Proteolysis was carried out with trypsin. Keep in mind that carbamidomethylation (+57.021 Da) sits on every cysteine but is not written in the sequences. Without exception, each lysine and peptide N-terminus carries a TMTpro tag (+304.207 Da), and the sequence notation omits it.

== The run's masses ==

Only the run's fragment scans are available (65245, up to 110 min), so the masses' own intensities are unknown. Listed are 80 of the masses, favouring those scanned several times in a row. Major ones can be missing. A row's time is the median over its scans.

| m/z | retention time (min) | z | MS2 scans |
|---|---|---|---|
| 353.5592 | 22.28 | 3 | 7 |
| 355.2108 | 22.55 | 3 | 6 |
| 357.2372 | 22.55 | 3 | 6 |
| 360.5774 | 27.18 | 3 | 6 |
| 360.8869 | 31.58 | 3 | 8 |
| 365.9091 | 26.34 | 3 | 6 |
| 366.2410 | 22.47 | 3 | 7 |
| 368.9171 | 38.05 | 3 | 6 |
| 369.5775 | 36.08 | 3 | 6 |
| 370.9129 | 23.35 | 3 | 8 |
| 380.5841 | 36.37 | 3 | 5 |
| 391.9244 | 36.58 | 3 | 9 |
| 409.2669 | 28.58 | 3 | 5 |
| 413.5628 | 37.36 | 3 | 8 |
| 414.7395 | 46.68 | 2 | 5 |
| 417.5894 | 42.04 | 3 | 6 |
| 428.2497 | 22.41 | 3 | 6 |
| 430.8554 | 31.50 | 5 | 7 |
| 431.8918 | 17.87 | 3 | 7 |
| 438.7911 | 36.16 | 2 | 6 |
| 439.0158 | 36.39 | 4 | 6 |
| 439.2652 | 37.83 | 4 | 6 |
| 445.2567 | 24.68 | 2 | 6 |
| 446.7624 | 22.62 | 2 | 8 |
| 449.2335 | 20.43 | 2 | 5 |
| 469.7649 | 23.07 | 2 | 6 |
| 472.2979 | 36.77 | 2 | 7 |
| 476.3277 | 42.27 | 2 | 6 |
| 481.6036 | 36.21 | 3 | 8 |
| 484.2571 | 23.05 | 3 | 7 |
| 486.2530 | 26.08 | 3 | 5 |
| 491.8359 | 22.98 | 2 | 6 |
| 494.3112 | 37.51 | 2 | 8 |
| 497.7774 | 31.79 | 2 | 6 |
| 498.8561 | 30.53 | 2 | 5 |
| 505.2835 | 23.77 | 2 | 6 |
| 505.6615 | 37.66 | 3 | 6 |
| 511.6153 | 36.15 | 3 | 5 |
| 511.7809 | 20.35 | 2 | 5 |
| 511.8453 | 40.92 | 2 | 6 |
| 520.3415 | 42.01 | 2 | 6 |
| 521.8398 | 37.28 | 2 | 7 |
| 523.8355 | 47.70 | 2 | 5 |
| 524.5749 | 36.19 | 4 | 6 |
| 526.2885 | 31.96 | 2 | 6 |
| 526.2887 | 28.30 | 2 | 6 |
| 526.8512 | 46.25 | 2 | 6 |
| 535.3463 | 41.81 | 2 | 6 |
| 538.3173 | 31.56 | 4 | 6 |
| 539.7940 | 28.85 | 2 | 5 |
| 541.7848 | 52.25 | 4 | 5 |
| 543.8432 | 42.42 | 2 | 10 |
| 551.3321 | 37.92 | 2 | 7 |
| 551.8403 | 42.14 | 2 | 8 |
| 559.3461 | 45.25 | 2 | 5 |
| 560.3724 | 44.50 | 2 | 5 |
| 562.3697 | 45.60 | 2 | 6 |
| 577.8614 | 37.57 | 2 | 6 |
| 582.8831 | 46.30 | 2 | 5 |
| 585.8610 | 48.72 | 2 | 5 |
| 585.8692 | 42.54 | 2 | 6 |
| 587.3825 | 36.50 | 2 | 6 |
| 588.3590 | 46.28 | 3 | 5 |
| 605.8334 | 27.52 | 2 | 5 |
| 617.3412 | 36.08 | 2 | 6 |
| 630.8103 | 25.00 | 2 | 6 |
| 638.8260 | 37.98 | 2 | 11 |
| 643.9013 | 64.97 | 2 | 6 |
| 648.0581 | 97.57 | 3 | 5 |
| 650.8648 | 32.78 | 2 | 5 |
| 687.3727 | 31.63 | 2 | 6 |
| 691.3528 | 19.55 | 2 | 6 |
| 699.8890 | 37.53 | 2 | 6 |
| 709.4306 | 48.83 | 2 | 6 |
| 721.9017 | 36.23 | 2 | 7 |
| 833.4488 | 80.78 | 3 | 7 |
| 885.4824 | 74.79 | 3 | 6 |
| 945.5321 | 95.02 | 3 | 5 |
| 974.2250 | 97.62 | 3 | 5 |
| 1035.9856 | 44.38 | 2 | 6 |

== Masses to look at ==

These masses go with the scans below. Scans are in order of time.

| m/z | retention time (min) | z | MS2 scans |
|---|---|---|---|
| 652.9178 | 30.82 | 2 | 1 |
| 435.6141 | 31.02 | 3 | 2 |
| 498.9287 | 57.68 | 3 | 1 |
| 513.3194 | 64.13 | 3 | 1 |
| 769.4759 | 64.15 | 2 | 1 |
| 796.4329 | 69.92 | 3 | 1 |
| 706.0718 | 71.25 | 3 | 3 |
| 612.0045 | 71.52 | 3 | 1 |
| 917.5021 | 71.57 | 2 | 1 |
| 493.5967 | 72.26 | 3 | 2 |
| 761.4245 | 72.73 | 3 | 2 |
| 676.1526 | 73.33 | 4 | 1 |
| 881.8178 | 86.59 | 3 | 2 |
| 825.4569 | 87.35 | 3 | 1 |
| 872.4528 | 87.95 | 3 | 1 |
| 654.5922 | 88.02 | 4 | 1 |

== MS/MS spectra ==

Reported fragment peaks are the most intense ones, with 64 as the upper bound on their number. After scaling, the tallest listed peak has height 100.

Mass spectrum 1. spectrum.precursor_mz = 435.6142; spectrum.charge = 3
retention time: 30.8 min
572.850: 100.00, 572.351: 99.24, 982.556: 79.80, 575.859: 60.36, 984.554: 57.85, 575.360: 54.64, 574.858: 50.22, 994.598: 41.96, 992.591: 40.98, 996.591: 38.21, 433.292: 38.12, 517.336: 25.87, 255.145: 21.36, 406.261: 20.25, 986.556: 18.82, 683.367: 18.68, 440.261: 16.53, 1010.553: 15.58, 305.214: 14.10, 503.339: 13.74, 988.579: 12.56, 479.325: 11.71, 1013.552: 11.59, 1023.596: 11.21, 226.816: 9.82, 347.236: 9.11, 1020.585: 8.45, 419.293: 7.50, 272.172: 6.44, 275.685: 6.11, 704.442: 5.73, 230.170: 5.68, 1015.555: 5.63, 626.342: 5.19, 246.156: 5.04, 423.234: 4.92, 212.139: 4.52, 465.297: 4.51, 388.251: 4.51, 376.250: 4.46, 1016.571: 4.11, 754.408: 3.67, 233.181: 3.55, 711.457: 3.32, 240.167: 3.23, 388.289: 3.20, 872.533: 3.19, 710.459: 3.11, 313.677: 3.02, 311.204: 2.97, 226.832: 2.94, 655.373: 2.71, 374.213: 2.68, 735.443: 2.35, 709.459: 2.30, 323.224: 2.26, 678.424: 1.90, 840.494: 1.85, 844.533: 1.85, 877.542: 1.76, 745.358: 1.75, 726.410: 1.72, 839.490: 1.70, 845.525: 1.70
Fragment ions: {"y2-NH3": 255.145, "y2": 272.172, "whole tag": 305.214, "b1": 376.250, "y4-NH3": 423.234, "b3++": 433.292, "y4": 440.261, "y6++": 465.297, "b5++": 517.336}
Interpretation: AGKPAPR (moderate)

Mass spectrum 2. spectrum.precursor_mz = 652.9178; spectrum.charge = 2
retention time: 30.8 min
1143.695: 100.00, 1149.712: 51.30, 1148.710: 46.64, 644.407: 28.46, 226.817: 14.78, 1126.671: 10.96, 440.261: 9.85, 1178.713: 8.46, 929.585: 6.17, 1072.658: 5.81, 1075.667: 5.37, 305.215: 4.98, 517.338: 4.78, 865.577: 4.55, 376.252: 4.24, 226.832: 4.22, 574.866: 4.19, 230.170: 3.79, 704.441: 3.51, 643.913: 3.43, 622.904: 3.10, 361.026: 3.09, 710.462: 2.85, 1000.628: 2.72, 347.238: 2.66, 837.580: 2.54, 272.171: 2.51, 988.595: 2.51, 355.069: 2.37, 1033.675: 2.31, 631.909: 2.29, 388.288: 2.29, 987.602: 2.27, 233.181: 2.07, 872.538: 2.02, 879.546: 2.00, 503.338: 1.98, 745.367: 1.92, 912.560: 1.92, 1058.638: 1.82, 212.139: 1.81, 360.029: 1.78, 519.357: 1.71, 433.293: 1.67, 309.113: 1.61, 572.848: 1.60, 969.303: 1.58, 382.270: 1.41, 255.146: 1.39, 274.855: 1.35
Fragment ions: {"y2-NH3": 255.146, "y2": 272.171, "whole tag": 305.215, "b1": 376.252, "y4": 440.261, "b5++": 517.338, "prec-H2O++": 643.913, "prec-NH3++": 644.407, "a3": 837.580, "b3": 865.577, "y6-NH3": 912.560, "y6": 929.585, "b5": 1033.675}
Interpretation: AGKPAPR (moderate)

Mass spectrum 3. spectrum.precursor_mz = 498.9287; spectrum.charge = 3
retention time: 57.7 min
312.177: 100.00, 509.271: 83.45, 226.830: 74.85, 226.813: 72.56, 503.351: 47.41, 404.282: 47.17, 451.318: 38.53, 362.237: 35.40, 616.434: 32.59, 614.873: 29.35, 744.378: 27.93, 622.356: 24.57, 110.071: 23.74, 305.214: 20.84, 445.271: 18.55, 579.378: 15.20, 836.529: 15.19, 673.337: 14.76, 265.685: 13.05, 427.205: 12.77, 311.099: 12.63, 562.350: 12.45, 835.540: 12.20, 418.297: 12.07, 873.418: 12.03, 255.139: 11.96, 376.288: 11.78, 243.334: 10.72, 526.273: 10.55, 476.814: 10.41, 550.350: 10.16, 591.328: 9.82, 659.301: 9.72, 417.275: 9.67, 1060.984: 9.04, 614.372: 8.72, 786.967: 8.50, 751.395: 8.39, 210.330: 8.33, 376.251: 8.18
Fragment ions: {"imm H": 110.071, "whole tag": 305.214, "y2": 312.177, "b1": 362.237, "y3": 427.205, "b2-CH4SO": 445.271, "b2": 509.271, "y4": 526.273, "b3": 622.356, "y5": 673.337, "y6": 744.378, "b4": 751.395, "y7": 873.418}
Interpretation: GM(+15.99)LEAFVDHR (very strong)

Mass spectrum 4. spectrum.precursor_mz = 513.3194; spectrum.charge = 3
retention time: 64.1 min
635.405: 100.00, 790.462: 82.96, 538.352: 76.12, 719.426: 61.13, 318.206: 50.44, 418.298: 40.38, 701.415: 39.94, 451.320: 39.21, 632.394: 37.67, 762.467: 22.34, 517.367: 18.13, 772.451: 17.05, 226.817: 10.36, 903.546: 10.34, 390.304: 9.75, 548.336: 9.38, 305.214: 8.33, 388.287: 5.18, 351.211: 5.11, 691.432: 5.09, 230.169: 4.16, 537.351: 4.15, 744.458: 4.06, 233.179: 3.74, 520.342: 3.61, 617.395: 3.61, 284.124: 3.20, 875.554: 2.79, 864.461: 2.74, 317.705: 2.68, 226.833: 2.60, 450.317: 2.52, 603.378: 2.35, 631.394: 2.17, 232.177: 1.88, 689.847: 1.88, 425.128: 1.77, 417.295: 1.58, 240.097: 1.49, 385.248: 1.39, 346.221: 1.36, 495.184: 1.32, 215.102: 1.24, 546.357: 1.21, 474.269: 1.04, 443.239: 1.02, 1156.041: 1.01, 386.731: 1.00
Fragment ions: {"int. VD": 215.102, "whole tag": 305.214, "y3++": 318.206, "a1": 390.304, "b1": 418.298, "y1": 451.320, "b2": 517.367, "y2-H2O": 520.342, "y2": 538.352, "y3-H2O": 617.395, "b3": 632.394, "y3": 635.405, "a4": 691.432, "b4-H2O": 701.415, "b4": 719.426, "a5": 762.467, "b5-H2O": 772.451, "b5": 790.462, "a6": 875.554, "b6": 903.546}
Interpretation: IVDSALPSK (very strong)

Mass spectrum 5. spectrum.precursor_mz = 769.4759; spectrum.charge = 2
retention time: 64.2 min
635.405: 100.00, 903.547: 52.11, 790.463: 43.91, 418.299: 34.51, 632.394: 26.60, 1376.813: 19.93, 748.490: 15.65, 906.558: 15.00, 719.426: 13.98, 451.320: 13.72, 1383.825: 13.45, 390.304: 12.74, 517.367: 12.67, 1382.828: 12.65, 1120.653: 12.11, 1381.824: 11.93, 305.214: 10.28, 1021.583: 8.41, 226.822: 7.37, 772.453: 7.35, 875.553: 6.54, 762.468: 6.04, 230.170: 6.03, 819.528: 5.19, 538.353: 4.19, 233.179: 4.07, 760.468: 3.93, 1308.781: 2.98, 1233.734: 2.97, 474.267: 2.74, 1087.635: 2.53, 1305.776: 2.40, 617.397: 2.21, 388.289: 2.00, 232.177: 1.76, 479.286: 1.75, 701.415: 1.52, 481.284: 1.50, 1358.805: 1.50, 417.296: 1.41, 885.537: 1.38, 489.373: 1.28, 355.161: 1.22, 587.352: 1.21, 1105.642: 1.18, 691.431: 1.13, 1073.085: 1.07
The same neutral mass as scan 4, at another charge and at about the same time. Shared peaks include scan 4's b2, b3, b4, b5, b6, y1, y2 and y3.
Fragment ions: {"whole tag": 305.214, "a1": 390.304, "b1": 418.299, "y1": 451.320, "a2": 489.373, "b2": 517.367, "y2": 538.353, "y3-H2O": 617.397, "b3": 632.394, "y3": 635.405, "a4": 691.431, "b4-H2O": 701.415, "b4": 719.426, "y4": 748.490, "prec-H2O++": 760.468, "a5": 762.468, "b5-H2O": 772.453, "b5": 790.463, "y5": 819.528, "a6": 875.553, "b6-H2O": 885.537, "b6": 903.547, "y6": 906.558, "y7": 1021.583, "b8": 1087.635, "y8": 1120.653}
Interpretation: IVDSALPSK (very strong)

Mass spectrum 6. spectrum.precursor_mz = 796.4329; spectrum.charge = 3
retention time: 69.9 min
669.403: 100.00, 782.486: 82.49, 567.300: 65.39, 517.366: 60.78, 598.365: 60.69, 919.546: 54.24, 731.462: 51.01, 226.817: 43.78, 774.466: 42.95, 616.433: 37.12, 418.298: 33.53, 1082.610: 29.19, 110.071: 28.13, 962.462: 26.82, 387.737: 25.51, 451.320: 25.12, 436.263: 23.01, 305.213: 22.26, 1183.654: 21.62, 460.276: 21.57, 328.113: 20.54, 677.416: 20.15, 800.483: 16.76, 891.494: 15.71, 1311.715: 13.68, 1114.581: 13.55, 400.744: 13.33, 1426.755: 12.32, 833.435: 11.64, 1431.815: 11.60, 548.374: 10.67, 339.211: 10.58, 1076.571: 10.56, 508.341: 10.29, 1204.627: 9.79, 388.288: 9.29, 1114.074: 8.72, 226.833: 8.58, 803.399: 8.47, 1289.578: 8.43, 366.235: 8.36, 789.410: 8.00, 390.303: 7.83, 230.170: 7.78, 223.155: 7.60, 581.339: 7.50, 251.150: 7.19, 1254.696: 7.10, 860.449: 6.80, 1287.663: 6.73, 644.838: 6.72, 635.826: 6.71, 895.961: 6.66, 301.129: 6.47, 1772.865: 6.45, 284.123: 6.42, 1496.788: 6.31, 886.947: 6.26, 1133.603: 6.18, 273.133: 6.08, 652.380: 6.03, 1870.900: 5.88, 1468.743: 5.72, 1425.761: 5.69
Fragment ions: {"imm H": 110.071, "int. HI-CO": 223.155, "int. HI": 251.150, "int. YH-CO": 273.133, "int. YH": 301.129, "whole tag": 305.213, "a1": 390.303, "b1": 418.298, "y8++": 460.276, "b2": 517.366, "y5-NH3": 581.339, "y5": 598.365, "b3": 616.433, "y6-NH3": 652.380, "y6": 669.403, "b4": 731.462, "y7": 782.486, "b12++": 803.399, "b14-NH3++": 886.947, "b5": 891.494, "y8": 919.546, "b7": 1076.571, "y9": 1082.610, "b8": 1133.603, "y10": 1183.654, "b9": 1204.627, "y11": 1254.696, "b10-H2O": 1287.663, "y12": 1311.715, "y13": 1425.761, "b11": 1468.743, "y14": 1496.788}
Interpretation: IVVDCANGATYHIAPNVLR (very strong)

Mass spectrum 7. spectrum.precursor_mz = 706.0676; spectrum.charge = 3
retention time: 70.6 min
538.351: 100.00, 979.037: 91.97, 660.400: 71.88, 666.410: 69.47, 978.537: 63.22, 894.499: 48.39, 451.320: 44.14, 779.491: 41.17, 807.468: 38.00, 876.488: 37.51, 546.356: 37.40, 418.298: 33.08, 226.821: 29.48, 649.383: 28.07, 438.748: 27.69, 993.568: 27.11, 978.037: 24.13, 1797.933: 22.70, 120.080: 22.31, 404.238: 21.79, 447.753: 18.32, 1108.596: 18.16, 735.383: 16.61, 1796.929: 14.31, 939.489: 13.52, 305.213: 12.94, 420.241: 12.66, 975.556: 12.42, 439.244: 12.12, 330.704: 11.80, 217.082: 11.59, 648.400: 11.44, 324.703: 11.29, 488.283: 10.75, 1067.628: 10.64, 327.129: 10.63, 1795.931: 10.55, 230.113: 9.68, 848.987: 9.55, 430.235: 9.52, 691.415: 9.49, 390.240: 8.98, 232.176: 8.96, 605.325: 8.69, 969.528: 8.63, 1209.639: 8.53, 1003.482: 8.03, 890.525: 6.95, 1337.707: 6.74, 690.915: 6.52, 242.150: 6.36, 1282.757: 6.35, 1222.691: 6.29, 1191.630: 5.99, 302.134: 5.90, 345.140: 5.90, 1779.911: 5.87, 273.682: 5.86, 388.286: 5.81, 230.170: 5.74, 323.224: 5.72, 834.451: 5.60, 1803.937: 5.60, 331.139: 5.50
Fragment ions: {"imm F": 120.080, "int. DT": 217.082, "int. TQ": 230.113, "int. QL": 242.150, "int. SVD": 302.134, "whole tag": 305.213, "y3-H2O++": 324.703, "int. DTQ-H2O": 327.129, "int. DTQ": 345.140, "b1": 418.298, "y1": 451.320, "y2": 538.351, "b2": 546.356, "y3-H2O": 648.400, "y3-NH3": 649.383, "b3": 660.400, "y3": 666.410, "y4": 779.491, "b4": 807.468, "b5-H2O": 876.488, "y5-NH3": 890.525, "b5": 894.499, "b6-H2O": 975.556, "b6": 993.568, "b7": 1108.596, "b8-H2O": 1191.630, "b8": 1209.639, "y8": 1222.691, "b9": 1337.707}
Interpretation: LQNFSVDTQLQSK (very strong)

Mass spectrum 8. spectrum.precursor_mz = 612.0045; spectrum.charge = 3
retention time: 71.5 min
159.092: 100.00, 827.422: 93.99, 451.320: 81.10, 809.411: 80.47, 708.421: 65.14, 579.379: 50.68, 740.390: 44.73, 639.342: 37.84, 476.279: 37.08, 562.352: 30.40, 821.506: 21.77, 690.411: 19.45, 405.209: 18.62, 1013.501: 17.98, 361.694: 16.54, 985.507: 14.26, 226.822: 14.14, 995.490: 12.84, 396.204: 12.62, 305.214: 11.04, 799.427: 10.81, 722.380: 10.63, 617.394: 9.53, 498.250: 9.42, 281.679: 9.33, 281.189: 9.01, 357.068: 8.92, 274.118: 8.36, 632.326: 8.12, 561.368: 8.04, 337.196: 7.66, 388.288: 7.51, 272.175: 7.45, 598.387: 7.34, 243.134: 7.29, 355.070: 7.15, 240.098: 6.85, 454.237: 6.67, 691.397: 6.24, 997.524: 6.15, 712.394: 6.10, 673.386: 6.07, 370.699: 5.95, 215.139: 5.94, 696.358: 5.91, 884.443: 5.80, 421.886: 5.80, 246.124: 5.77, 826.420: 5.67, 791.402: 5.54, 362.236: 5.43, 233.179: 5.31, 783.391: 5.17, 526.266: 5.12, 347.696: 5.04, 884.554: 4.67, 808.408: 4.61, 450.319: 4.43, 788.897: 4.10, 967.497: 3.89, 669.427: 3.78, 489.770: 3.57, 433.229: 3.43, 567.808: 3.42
Fragment ions: {"imm W": 159.092, "int. LE-CO": 215.139, "int. LE": 243.134, "int. SW-CO": 246.124, "int. SW": 274.118, "y2-NH3++": 281.679, "whole tag": 305.214, "b1": 362.236, "y1": 451.320, "b2": 476.279, "y2-H2O": 561.368, "y2-NH3": 562.352, "y2": 579.379, "b3": 639.342, "y3-H2O": 690.411, "y3-NH3": 691.397, "y3": 708.421, "a4": 712.394, "b4-H2O": 722.380, "b4": 740.390, "a5": 799.427, "b5-H2O": 809.411, "y4": 821.506, "b5": 827.422, "a6": 985.507, "b6-H2O": 995.490, "b6": 1013.501}
Interpretation: GNYTSWLEQK (very strong)

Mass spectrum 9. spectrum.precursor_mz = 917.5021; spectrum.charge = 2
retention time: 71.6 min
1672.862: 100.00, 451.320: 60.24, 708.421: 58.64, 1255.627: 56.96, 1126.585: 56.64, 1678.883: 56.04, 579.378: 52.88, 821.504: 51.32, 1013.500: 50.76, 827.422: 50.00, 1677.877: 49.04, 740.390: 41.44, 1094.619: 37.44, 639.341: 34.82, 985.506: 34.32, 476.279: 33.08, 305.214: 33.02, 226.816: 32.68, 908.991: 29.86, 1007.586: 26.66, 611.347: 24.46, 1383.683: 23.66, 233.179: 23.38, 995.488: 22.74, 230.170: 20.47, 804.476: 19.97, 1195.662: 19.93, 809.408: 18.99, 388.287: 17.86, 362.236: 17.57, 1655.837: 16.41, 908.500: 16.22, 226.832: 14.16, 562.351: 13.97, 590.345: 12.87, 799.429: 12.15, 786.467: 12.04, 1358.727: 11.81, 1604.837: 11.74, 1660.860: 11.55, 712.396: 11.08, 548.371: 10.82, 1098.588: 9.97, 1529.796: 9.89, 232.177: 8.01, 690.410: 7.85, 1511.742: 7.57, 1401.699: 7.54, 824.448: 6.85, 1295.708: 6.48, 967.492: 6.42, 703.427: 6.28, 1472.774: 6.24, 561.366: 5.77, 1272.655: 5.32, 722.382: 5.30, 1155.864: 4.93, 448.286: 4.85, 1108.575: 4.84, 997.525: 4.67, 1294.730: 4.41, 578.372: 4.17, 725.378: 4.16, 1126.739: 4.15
Same neutral mass as scan 8, at another charge and at about the same time. Recurring here: scan 8's b3, b4, b5, b6, y1, y2, y3 and y4.
Fragment ions: {"whole tag": 305.214, "b1": 362.236, "a2": 448.286, "y1": 451.320, "b2": 476.279, "y2-H2O": 561.366, "y2-NH3": 562.351, "y2": 579.378, "a3": 611.347, "b3": 639.341, "y3-H2O": 690.410, "y3": 708.421, "a4": 712.396, "b4-H2O": 722.382, "b4": 740.390, "a5": 799.429, "y4-NH3": 804.476, "b5-H2O": 809.408, "y4": 821.504, "b5": 827.422, "prec-H2O++": 908.500, "prec-NH3++": 908.991, "a6": 985.506, "b6-H2O": 995.488, "y5": 1007.586, "b6": 1013.500, "y6": 1094.619, "a7": 1098.588, "b7-H2O": 1108.575, "b7": 1126.585, "y7": 1195.662, "b8": 1255.627, "y8": 1358.727, "b9": 1383.683, "y9": 1472.774}
Interpretation: GNYTSWLEQK (very strong)

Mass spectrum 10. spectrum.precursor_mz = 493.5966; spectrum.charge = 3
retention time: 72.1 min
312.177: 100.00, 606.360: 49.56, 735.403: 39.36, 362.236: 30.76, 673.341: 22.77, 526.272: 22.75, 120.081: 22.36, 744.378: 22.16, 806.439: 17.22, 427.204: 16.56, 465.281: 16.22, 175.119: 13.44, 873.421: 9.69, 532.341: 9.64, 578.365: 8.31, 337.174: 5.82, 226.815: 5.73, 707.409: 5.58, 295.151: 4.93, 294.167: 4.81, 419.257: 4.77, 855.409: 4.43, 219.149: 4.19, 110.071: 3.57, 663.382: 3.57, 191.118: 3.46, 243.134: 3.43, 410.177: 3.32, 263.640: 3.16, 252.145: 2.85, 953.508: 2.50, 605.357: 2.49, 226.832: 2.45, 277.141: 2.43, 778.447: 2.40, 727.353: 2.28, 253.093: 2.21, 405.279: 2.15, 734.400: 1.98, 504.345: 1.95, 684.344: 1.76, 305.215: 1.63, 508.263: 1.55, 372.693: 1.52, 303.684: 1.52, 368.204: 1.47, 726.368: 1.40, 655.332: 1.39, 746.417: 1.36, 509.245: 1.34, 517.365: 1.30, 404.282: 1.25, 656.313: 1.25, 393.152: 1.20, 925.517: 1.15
Compared with scan 3, this peptide measures about 16.00 Da lighter. The peaks in common include that scan's b1, y2, y3, y4, y5, y6 and y7. Shifted by that mass: that scan's b3 to 606.360, b4 to 735.403.
Fragment ions: {"imm H": 110.071, "imm F": 120.081, "y1": 175.119, "int. LE": 243.134, "int. DH": 253.093, "y4++": 263.640, "y2-H2O": 294.167, "y2-NH3": 295.151, "whole tag": 305.215, "y2": 312.177, "y5++": 337.174, "b1": 362.236, "y6++": 372.693, "y3-NH3": 410.177, "y3": 427.204, "a2": 465.281, "y4-H2O": 508.263, "y4-NH3": 509.245, "y4": 526.272, "a3": 578.365, "b3": 606.360, "y5-H2O": 655.332, "y5-NH3": 656.313, "y5": 673.341, "a4": 707.409, "y6-H2O": 726.368, "y6-NH3": 727.353, "b4": 735.403, "y6": 744.378, "a5": 778.447, "b5": 806.439, "y7-H2O": 855.409, "y7": 873.421, "a6": 925.517, "b6": 953.508}
Interpretation: GMLEAFVDHR (very strong)

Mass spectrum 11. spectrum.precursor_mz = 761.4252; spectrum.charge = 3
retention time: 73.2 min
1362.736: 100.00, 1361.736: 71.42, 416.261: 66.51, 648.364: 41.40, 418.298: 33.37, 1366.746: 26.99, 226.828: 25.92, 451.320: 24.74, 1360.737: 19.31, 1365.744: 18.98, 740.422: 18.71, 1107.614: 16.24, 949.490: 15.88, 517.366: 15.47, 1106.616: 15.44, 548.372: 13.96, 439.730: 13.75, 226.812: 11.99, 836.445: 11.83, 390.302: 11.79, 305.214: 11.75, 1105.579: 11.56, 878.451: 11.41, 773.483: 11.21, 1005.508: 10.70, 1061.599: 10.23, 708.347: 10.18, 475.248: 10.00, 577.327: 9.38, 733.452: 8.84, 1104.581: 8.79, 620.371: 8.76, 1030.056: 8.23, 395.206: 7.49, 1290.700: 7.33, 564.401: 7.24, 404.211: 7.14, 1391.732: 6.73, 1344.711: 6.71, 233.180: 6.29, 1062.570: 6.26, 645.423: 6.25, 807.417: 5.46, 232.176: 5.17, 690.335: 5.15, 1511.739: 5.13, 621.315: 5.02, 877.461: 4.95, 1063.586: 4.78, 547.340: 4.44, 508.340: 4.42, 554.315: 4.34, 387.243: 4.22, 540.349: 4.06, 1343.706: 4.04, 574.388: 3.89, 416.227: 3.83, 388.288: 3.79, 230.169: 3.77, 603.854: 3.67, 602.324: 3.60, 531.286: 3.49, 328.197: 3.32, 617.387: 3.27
Fragment ions: {"whole tag": 305.214, "y1": 451.320, "y2": 564.401, "b4": 621.315, "b5-H2O": 690.335, "b5": 708.347, "b6": 807.417, "b7": 878.451, "b8": 949.490, "b9": 1062.570, "y8": 1107.614}
Interpretation: GSGN(+0.98)SVAALLGNSNGNLK (strong)

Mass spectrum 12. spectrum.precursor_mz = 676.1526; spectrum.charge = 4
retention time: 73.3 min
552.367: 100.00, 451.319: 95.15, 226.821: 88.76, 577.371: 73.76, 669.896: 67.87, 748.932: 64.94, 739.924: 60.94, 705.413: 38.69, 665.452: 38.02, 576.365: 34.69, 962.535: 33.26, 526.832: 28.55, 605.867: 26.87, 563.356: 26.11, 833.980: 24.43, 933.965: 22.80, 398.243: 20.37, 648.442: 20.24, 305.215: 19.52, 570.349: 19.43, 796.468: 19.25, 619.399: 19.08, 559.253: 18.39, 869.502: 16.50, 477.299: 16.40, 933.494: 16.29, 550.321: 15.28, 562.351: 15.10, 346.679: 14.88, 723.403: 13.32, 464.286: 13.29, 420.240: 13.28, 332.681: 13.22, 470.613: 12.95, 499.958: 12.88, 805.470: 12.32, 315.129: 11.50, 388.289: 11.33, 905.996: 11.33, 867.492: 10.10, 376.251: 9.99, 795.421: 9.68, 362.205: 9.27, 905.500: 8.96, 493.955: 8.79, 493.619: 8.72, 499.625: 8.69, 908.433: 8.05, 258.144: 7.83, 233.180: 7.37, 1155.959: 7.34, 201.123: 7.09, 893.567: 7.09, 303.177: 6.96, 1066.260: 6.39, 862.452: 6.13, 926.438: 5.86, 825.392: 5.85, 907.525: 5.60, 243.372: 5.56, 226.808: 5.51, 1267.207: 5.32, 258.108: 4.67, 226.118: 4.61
Fragment ions: {"int. SL": 201.123, "int. AAD": 258.108, "int. VSA": 258.144, "whole tag": 305.215, "int. GAAD": 315.129, "y1": 451.319, "b3++": 477.299, "b4++": 526.832, "y2": 552.367, "b5++": 570.349, "b6++": 605.867, "y3": 665.452, "b7++": 669.896, "b8++": 705.413, "b9-H2O++": 739.924, "b9++": 748.932, "b10-H2O++": 796.468, "b10++": 805.470, "b11++": 833.980, "b12++": 869.502, "y5": 893.567, "b14++": 962.535}
Interpretation: KTDVSAQASLGAADLLTK (very strong)

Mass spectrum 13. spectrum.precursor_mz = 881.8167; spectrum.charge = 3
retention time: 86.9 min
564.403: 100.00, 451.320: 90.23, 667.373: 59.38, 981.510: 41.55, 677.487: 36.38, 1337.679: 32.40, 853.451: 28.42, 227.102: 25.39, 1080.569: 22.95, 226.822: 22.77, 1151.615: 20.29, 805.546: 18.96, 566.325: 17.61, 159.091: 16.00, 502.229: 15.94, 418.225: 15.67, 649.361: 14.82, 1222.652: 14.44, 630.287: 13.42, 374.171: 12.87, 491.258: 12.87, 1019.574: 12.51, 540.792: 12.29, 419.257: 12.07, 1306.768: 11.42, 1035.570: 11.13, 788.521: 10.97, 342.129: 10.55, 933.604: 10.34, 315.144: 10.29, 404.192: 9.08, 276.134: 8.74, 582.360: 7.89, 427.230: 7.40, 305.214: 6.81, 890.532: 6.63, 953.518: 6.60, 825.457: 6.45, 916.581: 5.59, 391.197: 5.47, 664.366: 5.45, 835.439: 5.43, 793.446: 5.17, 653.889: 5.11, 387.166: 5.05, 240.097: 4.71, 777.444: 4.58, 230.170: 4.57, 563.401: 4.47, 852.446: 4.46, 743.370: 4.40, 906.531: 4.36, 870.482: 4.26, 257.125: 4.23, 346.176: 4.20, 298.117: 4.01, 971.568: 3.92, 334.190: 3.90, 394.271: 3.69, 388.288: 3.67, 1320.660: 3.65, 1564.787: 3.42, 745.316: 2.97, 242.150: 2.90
Fragment ions: {"imm W": 159.091, "int. PE": 227.102, "int. QI": 242.150, "int. QQ": 257.125, "int. FQ": 276.134, "whole tag": 305.214, "int. WQ": 315.144, "int. DPE": 342.129, "int. PEF": 374.171, "int. FQQ": 404.192, "b1": 419.257, "y1": 451.320, "int. PEFQ": 502.229, "y2": 564.403, "b2": 566.325, "int. PEFQQ": 630.287, "b3-H2O": 649.361, "y8++": 653.889, "b3": 667.373, "y3": 677.487, "int. PEFQQI": 743.370, "y4-NH3": 788.521, "y4": 805.546, "a4": 825.457, "b4-H2O": 835.439, "b4": 853.451, "y5-NH3": 916.581, "y5": 933.604, "a5": 953.518, "b5": 981.510, "b6": 1080.569, "b7": 1151.615, "b8": 1222.652, "y8": 1306.768, "b9-NH3": 1320.660, "b9": 1337.679}
Interpretation: NFTWQVAADPEFQQIIK (very strong)

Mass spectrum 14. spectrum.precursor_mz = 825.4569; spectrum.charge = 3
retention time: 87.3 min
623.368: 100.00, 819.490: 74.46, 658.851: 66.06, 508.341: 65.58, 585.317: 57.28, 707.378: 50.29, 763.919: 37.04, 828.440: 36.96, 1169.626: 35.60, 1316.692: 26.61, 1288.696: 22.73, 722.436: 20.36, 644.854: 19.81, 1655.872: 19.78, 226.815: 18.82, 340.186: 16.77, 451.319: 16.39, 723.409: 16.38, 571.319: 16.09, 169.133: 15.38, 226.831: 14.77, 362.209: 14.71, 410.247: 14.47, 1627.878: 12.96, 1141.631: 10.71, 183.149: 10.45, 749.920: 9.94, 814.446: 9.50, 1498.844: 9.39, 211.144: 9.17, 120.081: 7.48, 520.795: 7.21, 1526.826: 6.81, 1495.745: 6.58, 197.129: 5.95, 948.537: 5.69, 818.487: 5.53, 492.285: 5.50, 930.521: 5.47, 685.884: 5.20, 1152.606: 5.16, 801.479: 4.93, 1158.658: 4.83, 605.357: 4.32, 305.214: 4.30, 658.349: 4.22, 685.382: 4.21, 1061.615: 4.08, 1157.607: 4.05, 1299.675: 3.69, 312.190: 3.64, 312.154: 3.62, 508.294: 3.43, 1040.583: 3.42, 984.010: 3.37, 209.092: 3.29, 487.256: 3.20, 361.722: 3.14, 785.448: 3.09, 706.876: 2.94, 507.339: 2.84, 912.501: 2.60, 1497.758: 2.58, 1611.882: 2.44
Fragment ions: {"imm F": 120.081, "int. PV-CO": 169.133, "int. PL-CO": 183.149, "int. PV": 197.129, "int. PL": 211.144, "whole tag": 305.214, "int. PVN(+0.98)": 312.154, "y3++": 312.190, "int. PLE": 340.186, "y4++": 361.722, "b3++": 362.209, "y5++": 410.247, "y1": 451.319, "int. EFPL": 487.256, "b5++": 492.285, "y2": 508.341, "b6++": 520.795, "y8-NH3++": 571.319, "b7++": 585.317, "y3-H2O": 605.357, "y3": 623.368, "y9-NH3++": 644.854, "b8++": 658.851, "b9++": 707.378, "y4": 722.436, "b3": 723.409, "b10++": 763.919, "y5": 819.490, "b11++": 828.440, "y6-H2O": 930.521, "y6": 948.537, "b14++": 984.010, "b6": 1040.583, "y7": 1061.615, "y8-NH3": 1141.631, "b7-NH3": 1152.606, "y8": 1158.658, "b7": 1169.626, "a8": 1288.696, "b8-NH3": 1299.675, "b8": 1316.692, "a10": 1498.844, "b10": 1526.826, "a11": 1627.878, "b11": 1655.872}
Interpretation: RFDFLGEFPLEPVN(+0.98)GK (very strong)

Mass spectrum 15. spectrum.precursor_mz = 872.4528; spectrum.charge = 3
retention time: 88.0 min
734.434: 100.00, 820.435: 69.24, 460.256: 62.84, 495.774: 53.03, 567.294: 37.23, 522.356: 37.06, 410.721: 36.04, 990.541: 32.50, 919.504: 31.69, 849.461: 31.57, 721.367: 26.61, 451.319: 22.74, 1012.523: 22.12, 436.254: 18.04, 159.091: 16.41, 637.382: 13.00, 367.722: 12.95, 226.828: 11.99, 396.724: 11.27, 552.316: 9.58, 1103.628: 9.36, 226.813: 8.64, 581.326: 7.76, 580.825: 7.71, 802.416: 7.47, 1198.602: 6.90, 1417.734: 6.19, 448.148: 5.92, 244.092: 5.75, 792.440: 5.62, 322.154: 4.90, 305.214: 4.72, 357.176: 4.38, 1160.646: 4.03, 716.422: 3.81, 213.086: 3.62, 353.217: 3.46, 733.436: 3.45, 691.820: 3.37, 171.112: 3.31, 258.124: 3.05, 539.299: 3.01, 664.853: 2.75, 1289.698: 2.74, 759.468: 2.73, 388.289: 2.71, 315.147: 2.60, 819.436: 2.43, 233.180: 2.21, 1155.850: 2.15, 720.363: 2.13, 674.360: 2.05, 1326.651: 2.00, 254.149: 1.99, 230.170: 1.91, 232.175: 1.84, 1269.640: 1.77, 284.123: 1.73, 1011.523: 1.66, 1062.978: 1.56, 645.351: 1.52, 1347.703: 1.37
Fragment ions: {"imm W": 159.091, "int. VA": 171.112, "int. DP": 213.086, "int. GEG": 244.092, "int. PGV": 254.149, "int. AW": 258.124, "int. PDA": 284.123, "whole tag": 305.214, "int. GAW": 315.147, "int. PGVV": 353.217, "int. LGEG": 357.176, "y4++": 367.722, "b1": 436.254, "y1": 451.319, "y2": 522.356, "a2": 539.299, "b2": 567.294, "y3": 637.382, "y4-H2O": 716.422, "b4": 721.367, "y4": 734.434, "a5": 792.440, "b5": 820.435, "y5": 849.461, "b6": 919.504, "b7": 990.541, "y6": 1012.523, "b8": 1103.628, "b9": 1160.646, "y7": 1198.602, "y8": 1269.640, "b10": 1289.698, "y9": 1326.651, "b12": 1417.734}
Interpretation: MMPGVVALGEGAWYDPDAK (very strong)

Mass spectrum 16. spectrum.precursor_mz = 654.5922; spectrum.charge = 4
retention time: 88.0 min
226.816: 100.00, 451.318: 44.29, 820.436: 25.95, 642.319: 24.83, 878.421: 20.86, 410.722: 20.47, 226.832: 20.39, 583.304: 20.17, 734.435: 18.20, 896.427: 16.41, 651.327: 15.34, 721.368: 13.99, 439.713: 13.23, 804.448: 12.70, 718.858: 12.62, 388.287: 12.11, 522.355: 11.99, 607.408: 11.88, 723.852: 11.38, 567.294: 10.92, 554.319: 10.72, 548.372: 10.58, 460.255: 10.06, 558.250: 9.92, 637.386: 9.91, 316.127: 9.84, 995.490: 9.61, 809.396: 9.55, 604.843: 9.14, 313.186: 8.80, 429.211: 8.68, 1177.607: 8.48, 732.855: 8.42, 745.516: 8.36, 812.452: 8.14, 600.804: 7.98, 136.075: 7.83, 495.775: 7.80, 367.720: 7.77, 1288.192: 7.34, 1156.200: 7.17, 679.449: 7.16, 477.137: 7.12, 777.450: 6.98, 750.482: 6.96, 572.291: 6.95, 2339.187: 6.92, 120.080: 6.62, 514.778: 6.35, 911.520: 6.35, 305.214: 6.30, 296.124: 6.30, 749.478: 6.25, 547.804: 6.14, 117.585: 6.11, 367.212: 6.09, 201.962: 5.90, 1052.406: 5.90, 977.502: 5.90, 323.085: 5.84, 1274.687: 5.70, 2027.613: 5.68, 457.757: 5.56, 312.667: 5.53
Same neutral mass as scan 15, at another charge and at about the same time. Recurring here: that scan's b2, b4, b5, y1, y2, y3, y4 and y4++.
Fragment ions: {"imm Y": 136.075, "whole tag": 305.214, "y4++": 367.720, "y1": 451.318, "y2": 522.355, "b2": 567.294, "y3": 637.386, "b4": 721.368, "y4": 734.435, "b5": 820.436, "y6-NH3": 995.490}
Interpretation: MMPGVVALGEGAWYDPDAK (strong)

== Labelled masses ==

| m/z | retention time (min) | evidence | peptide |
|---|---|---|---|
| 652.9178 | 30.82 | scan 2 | AGKPAPR (uncertain) |
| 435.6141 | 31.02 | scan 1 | AGKPAPR (uncertain) |
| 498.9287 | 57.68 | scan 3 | GM(+15.99)LEAFVDHR |
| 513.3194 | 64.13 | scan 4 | IVDSALPSK |
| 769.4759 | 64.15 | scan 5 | IVDSALPSK |
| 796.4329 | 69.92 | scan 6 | IVVDCANGATYHIAPNVLR |
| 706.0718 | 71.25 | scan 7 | LQNFSVDTQLQSK |
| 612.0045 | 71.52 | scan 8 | GNYTSWLEQK |
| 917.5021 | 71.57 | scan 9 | GNYTSWLEQK |
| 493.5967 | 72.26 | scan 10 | GMLEAFVDHR |
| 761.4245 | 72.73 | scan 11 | GSGN(+0.98)SVAALLGNSNGNLK |
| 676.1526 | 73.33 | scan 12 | KTDVSAQASLGAADLLTK |
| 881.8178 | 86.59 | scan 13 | NFTWQVAADPEFQQIIK |
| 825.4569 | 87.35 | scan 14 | RFDFLGEFPLEPVN(+0.98)GK |
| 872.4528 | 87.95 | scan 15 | MMPGVVALGEGAWYDPDAK |
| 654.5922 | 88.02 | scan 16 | MMPGVVALGEGAWYDPDAK |